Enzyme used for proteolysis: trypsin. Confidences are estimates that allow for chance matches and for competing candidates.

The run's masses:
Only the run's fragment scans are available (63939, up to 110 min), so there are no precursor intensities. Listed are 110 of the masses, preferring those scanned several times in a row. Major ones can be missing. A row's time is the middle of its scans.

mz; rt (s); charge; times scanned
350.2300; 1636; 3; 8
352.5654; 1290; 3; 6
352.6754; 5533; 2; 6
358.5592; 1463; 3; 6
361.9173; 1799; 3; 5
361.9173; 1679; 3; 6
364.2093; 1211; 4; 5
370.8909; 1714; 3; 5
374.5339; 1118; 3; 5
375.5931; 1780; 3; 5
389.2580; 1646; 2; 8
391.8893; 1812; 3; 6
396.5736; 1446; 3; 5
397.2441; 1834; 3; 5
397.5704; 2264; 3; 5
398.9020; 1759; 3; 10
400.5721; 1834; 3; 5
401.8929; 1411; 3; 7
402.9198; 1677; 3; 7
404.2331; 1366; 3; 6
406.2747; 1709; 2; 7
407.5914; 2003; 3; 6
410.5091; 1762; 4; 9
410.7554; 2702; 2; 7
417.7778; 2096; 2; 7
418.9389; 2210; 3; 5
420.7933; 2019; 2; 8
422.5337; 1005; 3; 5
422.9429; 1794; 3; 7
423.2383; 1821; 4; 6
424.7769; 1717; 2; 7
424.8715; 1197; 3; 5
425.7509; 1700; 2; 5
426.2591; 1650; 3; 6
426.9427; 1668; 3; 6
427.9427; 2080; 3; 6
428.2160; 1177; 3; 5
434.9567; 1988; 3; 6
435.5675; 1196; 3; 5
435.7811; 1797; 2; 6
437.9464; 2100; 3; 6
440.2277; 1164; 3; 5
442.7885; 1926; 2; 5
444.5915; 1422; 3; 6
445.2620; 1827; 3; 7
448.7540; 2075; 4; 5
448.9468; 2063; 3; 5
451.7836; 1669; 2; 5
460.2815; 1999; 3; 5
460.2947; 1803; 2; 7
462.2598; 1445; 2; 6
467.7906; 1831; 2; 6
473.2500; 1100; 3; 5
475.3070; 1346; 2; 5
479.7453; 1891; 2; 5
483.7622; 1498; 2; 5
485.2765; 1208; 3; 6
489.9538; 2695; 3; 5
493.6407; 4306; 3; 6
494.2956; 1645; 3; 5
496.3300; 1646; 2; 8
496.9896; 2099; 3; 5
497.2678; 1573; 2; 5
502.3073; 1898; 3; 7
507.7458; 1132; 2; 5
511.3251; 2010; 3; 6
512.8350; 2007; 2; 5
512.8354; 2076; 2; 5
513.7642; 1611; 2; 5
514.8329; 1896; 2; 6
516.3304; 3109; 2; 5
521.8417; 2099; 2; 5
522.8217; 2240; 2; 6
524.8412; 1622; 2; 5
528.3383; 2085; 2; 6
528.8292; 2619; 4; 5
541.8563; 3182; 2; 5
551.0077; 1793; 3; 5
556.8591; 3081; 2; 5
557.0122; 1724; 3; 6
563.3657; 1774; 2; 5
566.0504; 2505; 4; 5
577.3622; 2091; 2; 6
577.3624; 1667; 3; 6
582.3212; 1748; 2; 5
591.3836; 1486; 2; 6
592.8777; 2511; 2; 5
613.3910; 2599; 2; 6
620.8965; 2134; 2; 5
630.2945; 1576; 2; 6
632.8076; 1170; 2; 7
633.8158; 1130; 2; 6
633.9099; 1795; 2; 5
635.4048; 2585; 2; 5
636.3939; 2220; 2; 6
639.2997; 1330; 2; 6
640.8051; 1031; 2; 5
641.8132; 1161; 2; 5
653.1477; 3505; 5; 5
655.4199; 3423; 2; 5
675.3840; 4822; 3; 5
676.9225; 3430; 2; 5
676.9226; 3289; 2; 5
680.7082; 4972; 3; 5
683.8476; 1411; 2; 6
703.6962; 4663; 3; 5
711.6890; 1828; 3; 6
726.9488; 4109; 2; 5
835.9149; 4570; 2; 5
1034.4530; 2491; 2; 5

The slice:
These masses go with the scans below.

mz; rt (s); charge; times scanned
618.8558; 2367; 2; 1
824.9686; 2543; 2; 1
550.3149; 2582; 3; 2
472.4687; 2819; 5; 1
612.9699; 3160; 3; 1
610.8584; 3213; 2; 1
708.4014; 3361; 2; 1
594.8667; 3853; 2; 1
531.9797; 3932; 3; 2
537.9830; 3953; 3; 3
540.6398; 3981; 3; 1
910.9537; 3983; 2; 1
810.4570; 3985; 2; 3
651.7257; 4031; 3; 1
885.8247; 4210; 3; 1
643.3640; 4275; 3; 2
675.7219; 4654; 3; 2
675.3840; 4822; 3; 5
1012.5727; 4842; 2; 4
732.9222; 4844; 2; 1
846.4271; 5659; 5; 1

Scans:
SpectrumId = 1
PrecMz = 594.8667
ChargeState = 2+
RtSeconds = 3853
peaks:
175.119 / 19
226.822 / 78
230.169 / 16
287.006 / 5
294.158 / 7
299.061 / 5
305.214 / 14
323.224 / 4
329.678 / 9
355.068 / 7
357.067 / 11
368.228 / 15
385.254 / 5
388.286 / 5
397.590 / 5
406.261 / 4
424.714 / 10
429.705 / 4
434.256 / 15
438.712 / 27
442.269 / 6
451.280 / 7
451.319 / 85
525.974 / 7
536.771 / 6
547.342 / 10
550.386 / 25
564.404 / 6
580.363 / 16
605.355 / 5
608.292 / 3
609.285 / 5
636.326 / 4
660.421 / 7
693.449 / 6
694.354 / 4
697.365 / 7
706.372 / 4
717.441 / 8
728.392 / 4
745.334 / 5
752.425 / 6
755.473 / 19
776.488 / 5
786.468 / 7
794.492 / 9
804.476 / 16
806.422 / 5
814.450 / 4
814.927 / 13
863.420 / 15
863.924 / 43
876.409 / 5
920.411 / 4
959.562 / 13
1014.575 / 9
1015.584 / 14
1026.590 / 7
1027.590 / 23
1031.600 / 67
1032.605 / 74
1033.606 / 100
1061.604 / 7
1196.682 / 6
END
Fragment assignments: 175.119 = y1, 385.254 = y3, 755.473 = y7, 434.256 = b1, 547.342 = b2, 660.421 = b3, 717.441 = b4, 804.476 = b5, 368.228 = y3-NH3, 786.468 = b5-H2O, 406.261 = a1, 305.214 = intact tag
Top candidate: [TMTpro]-ELLGSPLR (confidence 90%)

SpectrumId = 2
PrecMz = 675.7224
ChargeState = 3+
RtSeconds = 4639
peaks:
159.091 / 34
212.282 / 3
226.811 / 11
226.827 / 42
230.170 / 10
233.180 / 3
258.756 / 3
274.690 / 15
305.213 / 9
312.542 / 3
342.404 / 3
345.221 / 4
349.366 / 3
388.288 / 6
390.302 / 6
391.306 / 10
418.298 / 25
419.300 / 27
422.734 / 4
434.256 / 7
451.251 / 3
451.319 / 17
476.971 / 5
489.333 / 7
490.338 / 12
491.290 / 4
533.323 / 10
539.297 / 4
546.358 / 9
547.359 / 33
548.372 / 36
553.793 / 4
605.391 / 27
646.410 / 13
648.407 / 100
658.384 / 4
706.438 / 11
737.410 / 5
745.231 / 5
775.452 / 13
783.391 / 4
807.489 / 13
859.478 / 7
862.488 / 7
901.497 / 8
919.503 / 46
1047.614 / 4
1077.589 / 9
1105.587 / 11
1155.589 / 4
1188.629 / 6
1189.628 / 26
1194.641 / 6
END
Fragment assignments: 451.319 = y1, 548.372 = y2, 274.690 = y2(2+), 605.391 = y3, 706.438 = y4, 807.489 = y5, 434.256 = b1, 533.323 = b2, 646.410 = b3, 775.452 = b4, 862.488 = b5, 919.503 = b6, 1105.587 = b7, 901.497 = b6-H2O, 1077.589 = a7, 159.091 = imm. W, 305.213 = intact tag
Top candidate: [TMTpro]-EVLESGWITTGPK[TMTpro] (confidence 99%)

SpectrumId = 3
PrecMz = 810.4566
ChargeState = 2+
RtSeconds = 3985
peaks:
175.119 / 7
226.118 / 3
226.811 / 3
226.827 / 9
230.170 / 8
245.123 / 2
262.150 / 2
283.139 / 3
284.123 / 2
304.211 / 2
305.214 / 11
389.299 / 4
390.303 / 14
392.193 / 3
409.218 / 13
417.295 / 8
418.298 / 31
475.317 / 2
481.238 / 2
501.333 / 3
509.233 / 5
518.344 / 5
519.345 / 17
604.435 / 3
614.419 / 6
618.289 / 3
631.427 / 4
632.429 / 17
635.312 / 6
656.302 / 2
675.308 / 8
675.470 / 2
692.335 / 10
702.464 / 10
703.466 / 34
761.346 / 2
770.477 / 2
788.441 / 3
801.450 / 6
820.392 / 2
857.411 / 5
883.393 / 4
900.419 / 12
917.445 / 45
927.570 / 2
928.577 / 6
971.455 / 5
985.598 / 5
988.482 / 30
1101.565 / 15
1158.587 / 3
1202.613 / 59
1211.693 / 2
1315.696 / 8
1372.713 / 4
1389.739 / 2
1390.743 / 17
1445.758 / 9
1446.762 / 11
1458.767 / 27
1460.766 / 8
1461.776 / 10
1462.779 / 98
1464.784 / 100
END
Fragment assignments: 175.119 = y1, 262.150 = y2, 409.218 = y3, 635.312 = y5, 692.335 = y6, 820.392 = y7, 917.445 = y8, 988.482 = y9, 1101.565 = y10, 1202.613 = y11, 418.298 = b1, 519.345 = b2, 632.429 = b3, 703.466 = b4, 928.577 = b6, 985.598 = b7, 1211.693 = b9, 245.123 = y2-NH3, 392.193 = y3-NH3, 618.289 = y5-NH3, 675.308 = y6-NH3, 900.419 = y8-NH3, 971.455 = y9-NH3, 501.333 = b2-H2O, 614.419 = b3-H2O, 390.303 = a1, 604.435 = a3, 675.470 = a4, 801.450 = precursor-H2O(2+), 226.118 = int. PQ, 283.139 = int. PQG, 284.123 = int. GPE, 509.233 = int. PQGPE, 656.302 = int. PQGPEF, 305.214 = intact tag
Top candidate: [TMTpro]-ITIAPQGPEFSR (confidence 99%)

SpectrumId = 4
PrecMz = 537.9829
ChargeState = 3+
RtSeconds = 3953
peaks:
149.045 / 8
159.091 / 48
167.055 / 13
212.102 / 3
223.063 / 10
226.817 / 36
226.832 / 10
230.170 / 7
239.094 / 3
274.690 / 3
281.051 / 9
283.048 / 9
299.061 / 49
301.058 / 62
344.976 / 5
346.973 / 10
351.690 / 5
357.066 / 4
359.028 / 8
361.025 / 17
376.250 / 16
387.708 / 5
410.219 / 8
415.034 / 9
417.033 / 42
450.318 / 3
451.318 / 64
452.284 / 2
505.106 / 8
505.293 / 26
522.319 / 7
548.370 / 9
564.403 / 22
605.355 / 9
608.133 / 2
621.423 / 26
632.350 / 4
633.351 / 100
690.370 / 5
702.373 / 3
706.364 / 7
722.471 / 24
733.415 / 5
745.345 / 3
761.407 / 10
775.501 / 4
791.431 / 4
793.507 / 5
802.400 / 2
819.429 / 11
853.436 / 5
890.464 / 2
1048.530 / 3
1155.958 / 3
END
Fragment assignments: 451.318 = y1, 564.403 = y2, 621.423 = y3, 722.471 = y4, 793.507 = y5, 376.250 = b1, 505.293 = b2, 633.351 = b3, 819.429 = b4, 890.464 = b5, 1048.530 = b7, 775.501 = y5-H2O, 802.400 = b4-NH3, 605.355 = a3, 791.431 = a4, 159.091 = imm. W
Top candidate: [TMTpro]-AEQWATGLK[TMTpro] (confidence 99%)

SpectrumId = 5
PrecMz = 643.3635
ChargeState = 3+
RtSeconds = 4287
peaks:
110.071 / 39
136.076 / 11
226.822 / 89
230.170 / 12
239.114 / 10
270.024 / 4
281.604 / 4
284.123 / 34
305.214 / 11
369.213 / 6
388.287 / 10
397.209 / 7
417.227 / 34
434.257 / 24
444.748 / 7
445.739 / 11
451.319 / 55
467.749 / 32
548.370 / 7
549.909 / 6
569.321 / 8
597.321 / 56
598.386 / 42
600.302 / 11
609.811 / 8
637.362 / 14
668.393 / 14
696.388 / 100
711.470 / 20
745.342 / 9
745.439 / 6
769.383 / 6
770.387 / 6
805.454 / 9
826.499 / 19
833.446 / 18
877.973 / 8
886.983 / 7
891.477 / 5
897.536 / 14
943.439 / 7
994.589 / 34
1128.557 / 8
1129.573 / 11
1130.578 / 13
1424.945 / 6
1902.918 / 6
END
Fragment assignments: 451.319 = y1, 598.386 = y2, 711.470 = y3, 826.499 = y4, 897.536 = y5, 994.589 = y6, 434.257 = b1, 597.321 = b2, 696.388 = b3, 833.446 = b4, 417.227 = b4(2+), 467.749 = b5(2+), 600.302 = b8-H2O(2+), 569.321 = a2, 668.393 = a3, 805.454 = a4, 637.362 = precursor-H2O(3+), 239.114 = int. HT, 284.123 = int. PAD, 397.209 = int. PADL, 110.071 = imm. H, 136.076 = imm. Y, 305.214 = intact tag
Top candidate: [TMTpro]-EYVHTPADLFK[TMTpro] (confidence 99%)

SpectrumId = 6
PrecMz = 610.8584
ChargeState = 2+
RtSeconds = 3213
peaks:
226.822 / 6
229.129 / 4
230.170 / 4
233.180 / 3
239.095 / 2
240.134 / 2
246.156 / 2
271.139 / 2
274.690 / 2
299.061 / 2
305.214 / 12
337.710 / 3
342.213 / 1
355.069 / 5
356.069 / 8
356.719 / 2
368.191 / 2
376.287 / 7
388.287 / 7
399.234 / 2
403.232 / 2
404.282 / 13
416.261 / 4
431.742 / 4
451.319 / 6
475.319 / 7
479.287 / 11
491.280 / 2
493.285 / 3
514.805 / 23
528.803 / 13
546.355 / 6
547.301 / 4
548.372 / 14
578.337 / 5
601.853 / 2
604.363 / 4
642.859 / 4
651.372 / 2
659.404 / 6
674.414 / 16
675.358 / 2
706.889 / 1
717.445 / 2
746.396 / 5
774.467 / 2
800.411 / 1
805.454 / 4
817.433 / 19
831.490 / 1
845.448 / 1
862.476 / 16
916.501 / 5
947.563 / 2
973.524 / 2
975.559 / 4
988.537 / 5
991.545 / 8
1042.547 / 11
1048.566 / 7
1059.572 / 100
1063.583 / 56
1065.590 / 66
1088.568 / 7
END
Fragment assignments: 246.156 = y2, 416.261 = y4, 547.301 = y5, 675.358 = y6, 746.396 = y7, 817.433 = y8, 404.282 = b1, 475.319 = b2, 546.355 = b3, 674.414 = b4, 805.454 = b5, 862.476 = b6, 975.559 = b7, 229.129 = y2-NH3, 342.213 = y3-NH3, 399.234 = y4-NH3, 800.411 = y8-NH3, 845.448 = b6-NH3, 376.287 = a1, 947.563 = a7, 601.853 = precursor-H2O(2+), 271.139 = int. AAQ, 305.214 = intact tag
Top candidate: [TMTpro]-VAAQMGLAR (confidence 99%)

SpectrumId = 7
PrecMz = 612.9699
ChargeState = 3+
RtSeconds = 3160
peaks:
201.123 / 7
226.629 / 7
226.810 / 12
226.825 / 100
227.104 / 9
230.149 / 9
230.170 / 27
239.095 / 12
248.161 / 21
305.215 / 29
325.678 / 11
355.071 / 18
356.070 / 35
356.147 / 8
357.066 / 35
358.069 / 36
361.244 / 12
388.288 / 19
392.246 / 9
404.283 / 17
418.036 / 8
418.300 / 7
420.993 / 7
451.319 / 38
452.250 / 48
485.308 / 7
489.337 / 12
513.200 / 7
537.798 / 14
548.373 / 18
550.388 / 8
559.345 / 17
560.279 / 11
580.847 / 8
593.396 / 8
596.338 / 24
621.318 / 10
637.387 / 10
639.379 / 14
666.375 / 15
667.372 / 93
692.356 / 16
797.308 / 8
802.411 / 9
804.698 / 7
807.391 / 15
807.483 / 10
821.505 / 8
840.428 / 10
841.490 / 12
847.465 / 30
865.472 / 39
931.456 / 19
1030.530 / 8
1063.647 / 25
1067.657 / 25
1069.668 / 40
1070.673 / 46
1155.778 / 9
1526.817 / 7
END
Fragment assignments: 560.279 = y4, 802.411 = y6, 931.456 = y7, 1030.530 = y8, 452.250 = b1, 807.391 = b4, 485.308 = b2-CH4SO, 305.215 = intact tag
Top candidate: [TMTpro]-M[Oxidation]PEEVEELEQQR (confidence 90%)

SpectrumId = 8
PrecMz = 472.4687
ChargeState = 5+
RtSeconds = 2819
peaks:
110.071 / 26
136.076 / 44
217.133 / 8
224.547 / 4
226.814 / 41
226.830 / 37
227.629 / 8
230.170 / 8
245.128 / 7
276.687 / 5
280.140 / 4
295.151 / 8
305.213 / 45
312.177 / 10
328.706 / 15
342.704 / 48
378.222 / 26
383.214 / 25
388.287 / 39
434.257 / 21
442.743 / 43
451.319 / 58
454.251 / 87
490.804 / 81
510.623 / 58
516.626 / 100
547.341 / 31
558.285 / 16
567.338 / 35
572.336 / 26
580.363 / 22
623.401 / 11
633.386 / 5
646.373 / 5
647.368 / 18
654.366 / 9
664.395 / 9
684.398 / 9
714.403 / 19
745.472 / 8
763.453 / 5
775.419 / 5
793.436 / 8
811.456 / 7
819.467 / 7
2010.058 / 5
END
Fragment assignments: 312.177 = y2, 383.214 = y3, 454.251 = y4, 227.629 = y4(2+), 567.338 = y5, 714.403 = y6, 811.456 = y7, 434.257 = b1, 547.341 = b2, 684.398 = b3, 342.704 = b3(2+), 378.222 = b4(2+), 442.743 = b5(2+), 558.285 = b8(2+), 516.626 = b9(3+), 295.151 = y2-NH3, 793.436 = y12-H2O(2+), 217.133 = int. PF-CO, 245.128 = int. PF, 280.140 = int. AAH, 664.395 = int. SGSK[TMTpro], 110.071 = imm. H, 305.213 = intact tag
Top candidate: [TMTpro]-EIHAESGSK[TMTpro]PFIAAHR (confidence 99%)

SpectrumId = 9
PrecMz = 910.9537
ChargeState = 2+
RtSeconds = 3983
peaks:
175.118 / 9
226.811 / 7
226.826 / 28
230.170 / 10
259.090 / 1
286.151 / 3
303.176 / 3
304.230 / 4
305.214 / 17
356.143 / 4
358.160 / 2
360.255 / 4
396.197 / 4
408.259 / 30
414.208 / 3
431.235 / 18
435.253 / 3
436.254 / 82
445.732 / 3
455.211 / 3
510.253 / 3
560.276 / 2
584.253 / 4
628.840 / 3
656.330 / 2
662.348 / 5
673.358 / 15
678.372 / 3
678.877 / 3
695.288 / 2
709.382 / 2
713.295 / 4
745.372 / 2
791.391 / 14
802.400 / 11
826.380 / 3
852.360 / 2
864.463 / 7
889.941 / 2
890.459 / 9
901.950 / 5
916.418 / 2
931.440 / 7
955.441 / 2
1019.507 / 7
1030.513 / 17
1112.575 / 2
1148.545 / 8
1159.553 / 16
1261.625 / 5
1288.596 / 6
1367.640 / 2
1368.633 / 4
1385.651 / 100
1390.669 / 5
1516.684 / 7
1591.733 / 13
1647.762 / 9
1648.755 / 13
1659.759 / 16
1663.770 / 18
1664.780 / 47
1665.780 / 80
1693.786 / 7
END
Relative to scan 7, this peptide measures about 16.00 Da lighter. Recurring here: that scan's y4, y6, y7 and y8. Moved by the same mass: that scan's b1 to 436.254, b4 to 791.391.
Fragment assignments: 175.118 = y1, 303.176 = y2, 431.235 = y3, 560.276 = y4, 673.358 = y5, 802.400 = y6, 931.440 = y7, 1030.513 = y8, 1159.553 = y9, 1288.596 = y10, 1385.651 = y11, 436.254 = b1, 662.348 = b3, 791.391 = b4, 890.459 = b5, 1019.507 = b6, 1148.545 = b7, 1261.625 = b8, 1390.669 = b9, 286.151 = y2-NH3, 414.208 = y3-NH3, 656.330 = y5-NH3, 1367.640 = y11-H2O, 1368.633 = y11-NH3, 408.259 = a1, 901.950 = precursor-H2O(2+), 259.090 = int. EE, 356.143 = int. PEE, 358.160 = int. EEV, 455.211 = int. PEEV, 584.253 = int. PEEVE, 713.295 = int. PEEVEE, 305.214 = intact tag
Top candidate: [TMTpro]-MPEEVEELEQQR (confidence 99%)

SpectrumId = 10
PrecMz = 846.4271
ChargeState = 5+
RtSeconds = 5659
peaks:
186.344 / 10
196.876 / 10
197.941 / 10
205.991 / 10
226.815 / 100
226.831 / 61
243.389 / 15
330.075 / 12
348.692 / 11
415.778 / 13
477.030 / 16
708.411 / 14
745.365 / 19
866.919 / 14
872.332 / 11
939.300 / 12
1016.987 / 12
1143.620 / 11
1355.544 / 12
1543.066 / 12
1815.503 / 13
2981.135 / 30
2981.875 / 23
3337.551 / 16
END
Fragment assignments: nothing assigned
Top candidate: unknown

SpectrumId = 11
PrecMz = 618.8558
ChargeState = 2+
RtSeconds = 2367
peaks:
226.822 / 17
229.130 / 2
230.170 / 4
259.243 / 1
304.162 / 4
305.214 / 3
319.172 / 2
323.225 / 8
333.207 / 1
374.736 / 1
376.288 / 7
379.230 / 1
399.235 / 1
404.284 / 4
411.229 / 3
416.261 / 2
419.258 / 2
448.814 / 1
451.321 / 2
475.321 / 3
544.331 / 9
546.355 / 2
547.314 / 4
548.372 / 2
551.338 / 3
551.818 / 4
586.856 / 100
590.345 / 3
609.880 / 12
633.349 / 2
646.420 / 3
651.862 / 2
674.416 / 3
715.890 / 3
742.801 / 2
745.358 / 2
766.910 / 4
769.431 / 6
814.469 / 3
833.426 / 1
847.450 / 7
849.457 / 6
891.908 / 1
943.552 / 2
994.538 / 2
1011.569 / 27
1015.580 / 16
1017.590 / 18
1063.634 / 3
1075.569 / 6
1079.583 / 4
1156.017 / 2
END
Relative to scan 6, this peptide measures about 15.99 Da heavier. The peaks in common include scan 6's b1, b2, b3, b4 and y4. Shifted by that mass: that scan's y8 to 833.426.
Fragment assignments: 416.261 = y4, 833.426 = y8, 404.284 = b1, 475.321 = b2, 546.355 = b3, 674.416 = b4, 229.130 = y2-NH3, 399.235 = y4-NH3, 745.358 = y7-NH3, 769.431 = y8-CH4SO, 814.469 = b6-CH4SO, 376.288 = a1, 646.420 = a4, 586.856 = precursor-CH4SO(2+), 305.214 = intact tag
Top candidate: [TMTpro]-VAAQM[Oxidation]GLAR (confidence 90%)

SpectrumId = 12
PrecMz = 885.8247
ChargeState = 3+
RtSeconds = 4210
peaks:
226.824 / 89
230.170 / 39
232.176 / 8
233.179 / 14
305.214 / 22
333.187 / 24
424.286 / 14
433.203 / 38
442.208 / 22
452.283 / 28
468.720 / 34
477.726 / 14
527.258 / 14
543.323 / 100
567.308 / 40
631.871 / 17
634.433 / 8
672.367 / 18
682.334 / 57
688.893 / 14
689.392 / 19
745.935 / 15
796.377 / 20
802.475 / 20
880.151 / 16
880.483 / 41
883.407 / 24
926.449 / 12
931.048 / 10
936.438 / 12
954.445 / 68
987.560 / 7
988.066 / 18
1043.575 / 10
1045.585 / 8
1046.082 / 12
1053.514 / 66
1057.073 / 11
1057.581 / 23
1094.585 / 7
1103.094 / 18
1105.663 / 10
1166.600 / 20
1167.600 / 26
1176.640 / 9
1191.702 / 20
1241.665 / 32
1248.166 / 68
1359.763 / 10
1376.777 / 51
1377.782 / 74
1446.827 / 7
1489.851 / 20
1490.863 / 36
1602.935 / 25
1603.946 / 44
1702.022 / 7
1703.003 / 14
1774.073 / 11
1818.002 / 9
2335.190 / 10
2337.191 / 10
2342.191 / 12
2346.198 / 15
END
Fragment assignments: 333.187 = y3, 543.323 = y5, 672.367 = y6, 1191.702 = y8, 631.871 = y9(2+), 1376.777 = y10, 688.893 = y10(2+), 1489.851 = y11, 1602.935 = y12, 1702.022 = y13, 987.560 = y16(2+), 452.283 = b1, 567.308 = b2, 682.334 = b3, 796.377 = b4, 883.407 = b5, 954.445 = b6, 1053.514 = b7, 1166.600 = b8, 1057.073 = b14(2+), 1359.763 = y10-NH3, 936.438 = b6-H2O, 424.286 = a1, 926.449 = a6, 880.151 = precursor-NH3(3+), 305.214 = intact tag, 689.392 = y10(2+)+i, 880.483 = precursor-NH3(3+)+i, 1057.581 = b14(2+)+i, 1167.600 = b8+i, 1377.782 = y10+i, 1490.863 = y11+i, 1603.946 = y12+i
Top candidate: [TMTpro]-FDDNSAVLINASK[TMTpro]EPIGTR (confidence 99%)

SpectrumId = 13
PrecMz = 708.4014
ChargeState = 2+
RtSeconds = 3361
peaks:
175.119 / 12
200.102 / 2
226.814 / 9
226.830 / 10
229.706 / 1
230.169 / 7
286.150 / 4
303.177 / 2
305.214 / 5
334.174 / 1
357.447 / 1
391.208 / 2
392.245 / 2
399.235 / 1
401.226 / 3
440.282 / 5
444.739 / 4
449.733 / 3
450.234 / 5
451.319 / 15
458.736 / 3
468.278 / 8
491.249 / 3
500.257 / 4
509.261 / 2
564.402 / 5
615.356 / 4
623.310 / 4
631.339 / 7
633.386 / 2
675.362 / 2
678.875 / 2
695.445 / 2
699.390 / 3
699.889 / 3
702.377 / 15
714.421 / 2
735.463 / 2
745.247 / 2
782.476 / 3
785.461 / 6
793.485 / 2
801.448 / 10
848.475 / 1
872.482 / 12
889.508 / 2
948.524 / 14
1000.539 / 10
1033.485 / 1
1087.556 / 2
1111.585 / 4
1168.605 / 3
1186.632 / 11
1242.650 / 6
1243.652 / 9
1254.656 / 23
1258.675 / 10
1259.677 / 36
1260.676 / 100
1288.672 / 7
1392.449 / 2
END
Fragment assignments: 175.119 = y1, 303.177 = y2, 615.356 = y5, 714.421 = y6, 785.461 = y7, 948.524 = y8, 468.278 = b1, 631.339 = b2, 702.377 = b3, 801.448 = b4, 872.482 = b5, 1000.539 = b6, 286.150 = y2-NH3, 399.235 = y3-NH3, 440.282 = a1, 699.390 = precursor-H2O(2+), 699.889 = precursor-NH3(2+), 334.174 = int. YAV, 305.214 = intact tag
Top candidate: [TMTpro]-YYAVAQIQR (confidence 99%)

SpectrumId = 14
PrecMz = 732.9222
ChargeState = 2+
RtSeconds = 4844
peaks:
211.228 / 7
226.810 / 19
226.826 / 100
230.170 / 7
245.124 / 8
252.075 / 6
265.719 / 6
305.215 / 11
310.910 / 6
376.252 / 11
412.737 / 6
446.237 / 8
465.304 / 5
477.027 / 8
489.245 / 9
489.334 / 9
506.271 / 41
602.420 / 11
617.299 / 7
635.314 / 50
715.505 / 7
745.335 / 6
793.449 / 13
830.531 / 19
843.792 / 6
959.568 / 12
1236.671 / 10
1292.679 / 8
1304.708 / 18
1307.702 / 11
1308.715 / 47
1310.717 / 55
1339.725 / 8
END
Fragment assignments: 506.271 = y4, 635.314 = y5, 376.252 = b1, 489.334 = b2, 602.420 = b3, 715.505 = b4, 830.531 = b5, 959.568 = b6, 245.124 = y2-NH3, 489.245 = y4-NH3, 617.299 = y5-H2O, 305.215 = intact tag
Top candidate: [TMTpro]-ALLLDEPFSR (confidence 99%)

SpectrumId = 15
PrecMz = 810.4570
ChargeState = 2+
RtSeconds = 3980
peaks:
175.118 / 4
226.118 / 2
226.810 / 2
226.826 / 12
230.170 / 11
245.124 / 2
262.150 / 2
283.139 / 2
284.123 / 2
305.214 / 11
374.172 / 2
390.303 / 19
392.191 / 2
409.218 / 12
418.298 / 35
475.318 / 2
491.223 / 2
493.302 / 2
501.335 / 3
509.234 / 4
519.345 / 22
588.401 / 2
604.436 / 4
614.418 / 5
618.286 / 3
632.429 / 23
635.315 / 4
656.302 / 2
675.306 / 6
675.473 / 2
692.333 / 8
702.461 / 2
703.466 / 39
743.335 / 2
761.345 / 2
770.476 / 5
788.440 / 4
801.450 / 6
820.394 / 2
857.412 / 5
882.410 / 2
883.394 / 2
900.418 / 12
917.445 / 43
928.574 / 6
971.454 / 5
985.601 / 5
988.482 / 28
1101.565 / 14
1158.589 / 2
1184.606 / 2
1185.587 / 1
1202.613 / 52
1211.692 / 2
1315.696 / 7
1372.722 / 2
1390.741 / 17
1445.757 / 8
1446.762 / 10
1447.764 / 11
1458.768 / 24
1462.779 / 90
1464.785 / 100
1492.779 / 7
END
The same precursor as scan 3 and at about the same time. The peaks in common include that scan's y3, y5, y6, y7, y8, y9, y10 and y11.
Fragment assignments: 175.118 = y1, 262.150 = y2, 409.218 = y3, 635.315 = y5, 692.333 = y6, 820.394 = y7, 917.445 = y8, 988.482 = y9, 1101.565 = y10, 1202.613 = y11, 418.298 = b1, 519.345 = b2, 632.429 = b3, 703.466 = b4, 928.574 = b6, 985.601 = b7, 1211.692 = b9, 245.124 = y2-NH3, 392.191 = y3-NH3, 618.286 = y5-NH3, 675.306 = y6-NH3, 900.418 = y8-NH3, 971.454 = y9-NH3, 1184.606 = y11-H2O, 1185.587 = y11-NH3, 501.335 = b2-H2O, 614.418 = b3-H2O, 390.303 = a1, 604.436 = a3, 675.473 = a4, 801.450 = precursor-H2O(2+), 226.118 = int. PQ, 283.139 = int. PQG, 284.123 = int. GPE, 374.172 = int. PEF, 509.234 = int. PQGPE, 656.302 = int. PQGPEF, 305.214 = intact tag
Top candidate: [TMTpro]-ITIAPQGPEFSR (confidence 99%)

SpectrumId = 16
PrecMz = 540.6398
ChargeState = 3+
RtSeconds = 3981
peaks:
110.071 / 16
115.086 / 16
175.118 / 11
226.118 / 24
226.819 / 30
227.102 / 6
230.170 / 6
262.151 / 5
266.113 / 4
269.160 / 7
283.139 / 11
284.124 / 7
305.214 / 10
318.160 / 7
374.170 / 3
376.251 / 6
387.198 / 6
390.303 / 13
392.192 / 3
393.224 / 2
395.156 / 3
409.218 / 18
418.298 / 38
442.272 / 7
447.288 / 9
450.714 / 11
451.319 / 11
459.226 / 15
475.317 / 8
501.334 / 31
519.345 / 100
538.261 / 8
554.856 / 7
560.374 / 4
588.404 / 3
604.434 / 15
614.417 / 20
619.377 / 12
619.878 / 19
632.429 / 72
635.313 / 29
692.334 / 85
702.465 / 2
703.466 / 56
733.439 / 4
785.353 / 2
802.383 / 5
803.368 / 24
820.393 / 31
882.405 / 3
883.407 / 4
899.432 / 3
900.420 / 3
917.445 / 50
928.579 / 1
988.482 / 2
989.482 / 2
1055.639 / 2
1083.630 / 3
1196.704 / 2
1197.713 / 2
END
Same neutral mass as scan 3, in a different charge state and at about the same time. Shared peaks include that scan's y1, y2, y3, y5, y6, y7, y8 and y9.
Fragment assignments: 175.118 = y1, 262.151 = y2, 409.218 = y3, 538.261 = y4, 635.313 = y5, 318.160 = y5(2+), 692.334 = y6, 820.393 = y7, 917.445 = y8, 459.226 = y8(2+), 988.482 = y9, 418.298 = b1, 519.345 = b2, 632.429 = b3, 703.466 = b4, 928.579 = b6, 392.192 = y3-NH3, 802.383 = y7-H2O, 803.368 = y7-NH3, 899.432 = y8-H2O, 900.420 = y8-NH3, 450.714 = y8-NH3(2+), 501.334 = b2-H2O, 614.417 = b3-H2O, 390.303 = a1, 604.434 = a3, 226.118 = int. PQ, 227.102 = int. PE, 266.113 = int. GPE-H2O, 283.139 = int. PQG, 284.124 = int. GPE, 374.170 = int. PEF, 305.214 = intact tag, 989.482 = y9+i
Top candidate: [TMTpro]-ITIAPQGPEFSR (confidence 99%)

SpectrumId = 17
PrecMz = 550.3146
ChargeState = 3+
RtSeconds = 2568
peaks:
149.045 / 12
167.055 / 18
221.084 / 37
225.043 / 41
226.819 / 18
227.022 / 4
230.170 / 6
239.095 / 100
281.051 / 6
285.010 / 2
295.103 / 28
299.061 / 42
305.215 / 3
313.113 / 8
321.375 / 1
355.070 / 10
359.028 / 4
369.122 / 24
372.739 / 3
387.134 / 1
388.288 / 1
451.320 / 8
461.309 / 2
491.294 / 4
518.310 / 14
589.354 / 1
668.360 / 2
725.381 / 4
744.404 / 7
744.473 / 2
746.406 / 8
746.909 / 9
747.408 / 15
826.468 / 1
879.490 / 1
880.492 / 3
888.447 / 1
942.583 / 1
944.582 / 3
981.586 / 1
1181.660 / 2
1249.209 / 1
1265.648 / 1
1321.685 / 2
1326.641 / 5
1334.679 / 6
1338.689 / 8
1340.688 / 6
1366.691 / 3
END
Fragment assignments: 981.586 = y6, 491.294 = y6(2+), 1181.660 = y8, 668.360 = b3, 725.381 = b4, 888.447 = b5, 744.473 = y4-NH3, 372.739 = y4-NH3(2+), 305.215 = intact tag
Top candidate: [TMTpro]-YAEGYPGK[TMTpro]R (confidence 90%)

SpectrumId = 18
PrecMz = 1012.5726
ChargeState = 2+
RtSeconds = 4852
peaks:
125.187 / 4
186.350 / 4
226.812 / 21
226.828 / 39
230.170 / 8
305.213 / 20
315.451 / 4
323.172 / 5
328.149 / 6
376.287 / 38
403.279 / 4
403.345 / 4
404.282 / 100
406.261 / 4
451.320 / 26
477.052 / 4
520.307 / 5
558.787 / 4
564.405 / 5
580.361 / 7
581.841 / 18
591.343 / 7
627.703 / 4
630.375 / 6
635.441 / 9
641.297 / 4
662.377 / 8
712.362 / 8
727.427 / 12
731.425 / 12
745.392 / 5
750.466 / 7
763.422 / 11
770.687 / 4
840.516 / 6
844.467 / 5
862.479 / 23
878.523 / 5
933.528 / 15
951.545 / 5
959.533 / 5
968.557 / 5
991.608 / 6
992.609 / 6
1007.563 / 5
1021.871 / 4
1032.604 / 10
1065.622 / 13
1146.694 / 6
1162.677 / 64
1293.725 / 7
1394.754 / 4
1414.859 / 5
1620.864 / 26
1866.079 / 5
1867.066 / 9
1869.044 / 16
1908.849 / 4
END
Fragment assignments: 451.320 = y1, 580.361 = y2, 727.427 = y3, 840.516 = y4, 968.557 = y5, 1065.622 = y6, 1162.677 = y7, 581.841 = y7(2+), 1293.725 = y8, 1394.754 = y9, 1620.864 = y11, 404.282 = b1, 630.375 = b3, 731.425 = b4, 862.479 = b5, 959.533 = b6, 951.545 = y5-NH3, 844.467 = b5-H2O, 376.287 = a1, 323.172 = int. PPQ, 328.149 = int. PET, 712.362 = int. PPQLFE, 305.213 = intact tag
Top candidate: [TMTpro]-VPETMPPQLFEK[TMTpro] (confidence 99%)
Probably mixed in: [TMTpro]-TNAATVAVIQDALK[TMTpro] (2+, m/z 1012.10): 520.307 = b2, 564.405 = y2, 591.343 = b3, 635.441 = y3, 662.377 = b4, 750.466 = y4, 763.422 = b5, 878.523 = y5, 933.528 = b7, 991.608 = y6, 1032.604 = b8

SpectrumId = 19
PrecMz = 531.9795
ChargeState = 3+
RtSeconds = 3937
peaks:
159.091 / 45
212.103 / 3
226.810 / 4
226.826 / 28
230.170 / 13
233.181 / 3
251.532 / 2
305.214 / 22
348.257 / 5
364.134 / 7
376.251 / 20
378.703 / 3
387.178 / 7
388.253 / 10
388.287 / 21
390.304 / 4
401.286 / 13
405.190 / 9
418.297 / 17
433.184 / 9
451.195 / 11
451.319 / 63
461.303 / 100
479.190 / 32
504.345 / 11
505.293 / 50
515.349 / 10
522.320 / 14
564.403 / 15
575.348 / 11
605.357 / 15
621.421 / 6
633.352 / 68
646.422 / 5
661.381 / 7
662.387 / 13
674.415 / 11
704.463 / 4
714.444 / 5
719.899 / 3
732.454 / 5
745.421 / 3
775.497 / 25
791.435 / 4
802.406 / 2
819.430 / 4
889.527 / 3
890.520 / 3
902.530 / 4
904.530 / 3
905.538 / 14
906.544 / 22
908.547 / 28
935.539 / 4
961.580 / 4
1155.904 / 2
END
Compared with scan 4, the neutral mass is about 18.01 Da lighter. The peaks in common include scan 4's b1, b2, b3, b4, y1, y2 and y3. Moved by the same mass: scan 4's y4 to 704.463, y5 to 775.497.
Fragment assignments: 451.319 = y1, 564.403 = y2, 621.421 = y3, 704.463 = y4, 775.497 = y5, 388.253 = y5(2+), 961.580 = y6, 376.251 = b1, 505.293 = b2, 633.352 = b3, 819.430 = b4, 802.406 = b4-NH3, 348.257 = a1, 605.357 = a3, 791.435 = a4, 212.103 = int. AT[Dehydrated]G, 159.091 = imm. W, 305.214 = intact tag
Top candidate: [TMTpro]-AEQWAT[Dehydrated]GLK[TMTpro] (confidence 90%)

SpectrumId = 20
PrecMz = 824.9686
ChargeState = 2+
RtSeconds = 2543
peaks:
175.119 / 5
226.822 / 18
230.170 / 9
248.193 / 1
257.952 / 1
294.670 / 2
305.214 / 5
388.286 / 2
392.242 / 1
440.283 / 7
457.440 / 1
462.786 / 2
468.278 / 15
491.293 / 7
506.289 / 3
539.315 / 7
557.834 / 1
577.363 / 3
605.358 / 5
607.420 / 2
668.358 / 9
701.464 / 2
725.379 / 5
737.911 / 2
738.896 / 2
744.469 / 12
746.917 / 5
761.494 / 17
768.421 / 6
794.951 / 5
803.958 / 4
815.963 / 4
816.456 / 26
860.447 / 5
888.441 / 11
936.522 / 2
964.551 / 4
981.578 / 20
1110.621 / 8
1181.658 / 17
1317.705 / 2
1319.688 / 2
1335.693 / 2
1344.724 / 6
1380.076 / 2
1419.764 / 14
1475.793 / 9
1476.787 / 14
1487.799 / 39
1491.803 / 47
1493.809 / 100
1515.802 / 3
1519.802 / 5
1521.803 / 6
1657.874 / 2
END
The same neutral mass as scan 17, at another charge and at about the same time. Shared peaks include that scan's b3, b4, b5, y6, y6(2+) and y8.
Fragment assignments: 175.119 = y1, 607.420 = y2, 761.494 = y4, 462.786 = y5(2+), 981.578 = y6, 491.293 = y6(2+), 1110.621 = y7, 1181.658 = y8, 468.278 = b1, 539.315 = b2, 668.358 = b3, 725.379 = b4, 888.441 = b5, 737.911 = b8(2+), 744.469 = y4-NH3, 964.551 = y6-NH3, 440.283 = a1, 860.447 = a5, 815.963 = precursor-H2O(2+), 816.456 = precursor-NH3(2+), 305.214 = intact tag
Top candidate: [TMTpro]-YAEGYPGK[TMTpro]R (confidence 99%)

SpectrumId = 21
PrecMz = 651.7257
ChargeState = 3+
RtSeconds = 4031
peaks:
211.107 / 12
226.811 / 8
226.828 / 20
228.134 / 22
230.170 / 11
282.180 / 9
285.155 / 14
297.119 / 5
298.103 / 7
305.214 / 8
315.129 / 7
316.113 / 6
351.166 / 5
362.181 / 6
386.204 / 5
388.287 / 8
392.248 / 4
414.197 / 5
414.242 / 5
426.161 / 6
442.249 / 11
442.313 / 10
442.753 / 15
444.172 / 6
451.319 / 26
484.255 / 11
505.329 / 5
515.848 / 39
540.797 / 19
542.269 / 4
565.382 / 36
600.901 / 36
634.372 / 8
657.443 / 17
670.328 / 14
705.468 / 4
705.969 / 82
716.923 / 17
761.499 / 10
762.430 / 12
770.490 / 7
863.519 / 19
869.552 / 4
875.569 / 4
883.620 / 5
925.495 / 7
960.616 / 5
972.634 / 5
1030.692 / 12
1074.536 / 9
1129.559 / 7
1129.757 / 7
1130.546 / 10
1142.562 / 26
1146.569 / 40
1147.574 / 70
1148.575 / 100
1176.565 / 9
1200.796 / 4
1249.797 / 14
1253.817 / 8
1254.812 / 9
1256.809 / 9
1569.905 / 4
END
Fragment assignments: 451.319 = y1, 883.620 = y2, 442.313 = y2(2+), 1030.692 = y3, 515.848 = y3(2+), 1129.757 = y4, 565.382 = y4(2+), 1200.796 = y5, 600.901 = y5(2+), 657.443 = y6(2+), 705.969 = y7(2+), 770.490 = y8(2+), 863.519 = y10(2+), 228.134 = b2, 285.155 = b3, 414.197 = b4, 211.107 = b2-NH3, 386.204 = a4, 282.180 = int. PLA, 297.119 = int. QGE-H2O, 298.103 = int. GEE-H2O, 315.129 = int. QGE, 316.113 = int. GEE, 444.172 = int. QGEE, 960.616 = int. PLAVFK[TMTpro], 305.214 = intact tag
Top candidate: VQGEEPLAVFK[TMTpro]K[TMTpro] (confidence 99%)

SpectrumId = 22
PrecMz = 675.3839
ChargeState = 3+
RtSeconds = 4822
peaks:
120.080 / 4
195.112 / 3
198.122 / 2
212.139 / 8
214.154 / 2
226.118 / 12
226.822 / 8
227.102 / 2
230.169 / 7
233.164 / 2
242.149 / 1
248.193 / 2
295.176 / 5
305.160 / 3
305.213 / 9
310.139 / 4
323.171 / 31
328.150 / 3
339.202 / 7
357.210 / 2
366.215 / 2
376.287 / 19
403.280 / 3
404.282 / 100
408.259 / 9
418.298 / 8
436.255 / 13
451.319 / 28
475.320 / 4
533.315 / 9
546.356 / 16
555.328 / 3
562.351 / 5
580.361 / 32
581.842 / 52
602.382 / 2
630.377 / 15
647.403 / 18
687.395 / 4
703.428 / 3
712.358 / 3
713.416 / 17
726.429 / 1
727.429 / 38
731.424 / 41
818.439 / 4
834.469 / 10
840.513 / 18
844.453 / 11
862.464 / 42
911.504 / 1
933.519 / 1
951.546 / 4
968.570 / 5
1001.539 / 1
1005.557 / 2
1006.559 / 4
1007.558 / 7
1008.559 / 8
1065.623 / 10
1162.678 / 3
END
The same neutral mass as scan 18, at another charge. Shared peaks include scan 18's y1, y2, y3, y4, y5, y6, y7 and y7(2+).
Fragment assignments: 451.319 = y1, 580.361 = y2, 727.429 = y3, 840.513 = y4, 968.570 = y5, 1065.623 = y6, 533.315 = y6(2+), 1162.678 = y7, 581.842 = y7(2+), 404.282 = b1, 630.377 = b3, 731.424 = b4, 862.464 = b5, 562.351 = y2-H2O, 951.546 = y5-NH3, 713.416 = b4-H2O, 844.453 = b5-H2O, 376.287 = a1, 602.382 = a3, 703.428 = a4, 834.469 = a5, 195.112 = int. PP, 198.122 = int. PQ-CO, 214.154 = int. QL-CO, 226.118 = int. PQ, 227.102 = int. PE, 242.149 = int. QL, 310.139 = int. PET-H2O, 323.171 = int. PPQ, 328.150 = int. PET, 339.202 = int. PQL, 436.255 = int. PPQL, 120.080 = imm. F, 305.213 = intact tag
Top candidate: [TMTpro]-VPETMPPQLFEK[TMTpro] (confidence 99%)

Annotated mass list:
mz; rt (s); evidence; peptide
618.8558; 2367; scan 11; [TMTpro]-VAAQM[Oxidation]GLAR
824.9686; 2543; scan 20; [TMTpro]-YAEGYPGK[TMTpro]R
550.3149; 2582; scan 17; [TMTpro]-YAEGYPGK[TMTpro]R
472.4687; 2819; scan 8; [TMTpro]-EIHAESGSK[TMTpro]PFIAAHR
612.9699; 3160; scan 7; [TMTpro]-M[Oxidation]PEEVEELEQQR
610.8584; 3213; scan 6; [TMTpro]-VAAQMGLAR
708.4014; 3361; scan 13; [TMTpro]-YYAVAQIQR
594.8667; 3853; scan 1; [TMTpro]-ELLGSPLR
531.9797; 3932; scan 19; [TMTpro]-AEQWAT[Dehydrated]GLK[TMTpro]
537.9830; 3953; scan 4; [TMTpro]-AEQWATGLK[TMTpro]
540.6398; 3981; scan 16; [TMTpro]-ITIAPQGPEFSR
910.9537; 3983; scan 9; [TMTpro]-MPEEVEELEQQR
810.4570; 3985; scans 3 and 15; [TMTpro]-ITIAPQGPEFSR
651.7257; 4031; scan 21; VQGEEPLAVFK[TMTpro]K[TMTpro]
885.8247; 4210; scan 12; [TMTpro]-FDDNSAVLINASK[TMTpro]EPIGTR
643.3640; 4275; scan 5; [TMTpro]-EYVHTPADLFK[TMTpro]
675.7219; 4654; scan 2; [TMTpro]-EVLESGWITTGPK[TMTpro]
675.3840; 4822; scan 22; [TMTpro]-VPETMPPQLFEK[TMTpro]
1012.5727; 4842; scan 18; [TMTpro]-VPETMPPQLFEK[TMTpro]
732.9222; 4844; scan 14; [TMTpro]-ALLLDEPFSR
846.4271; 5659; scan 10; unknown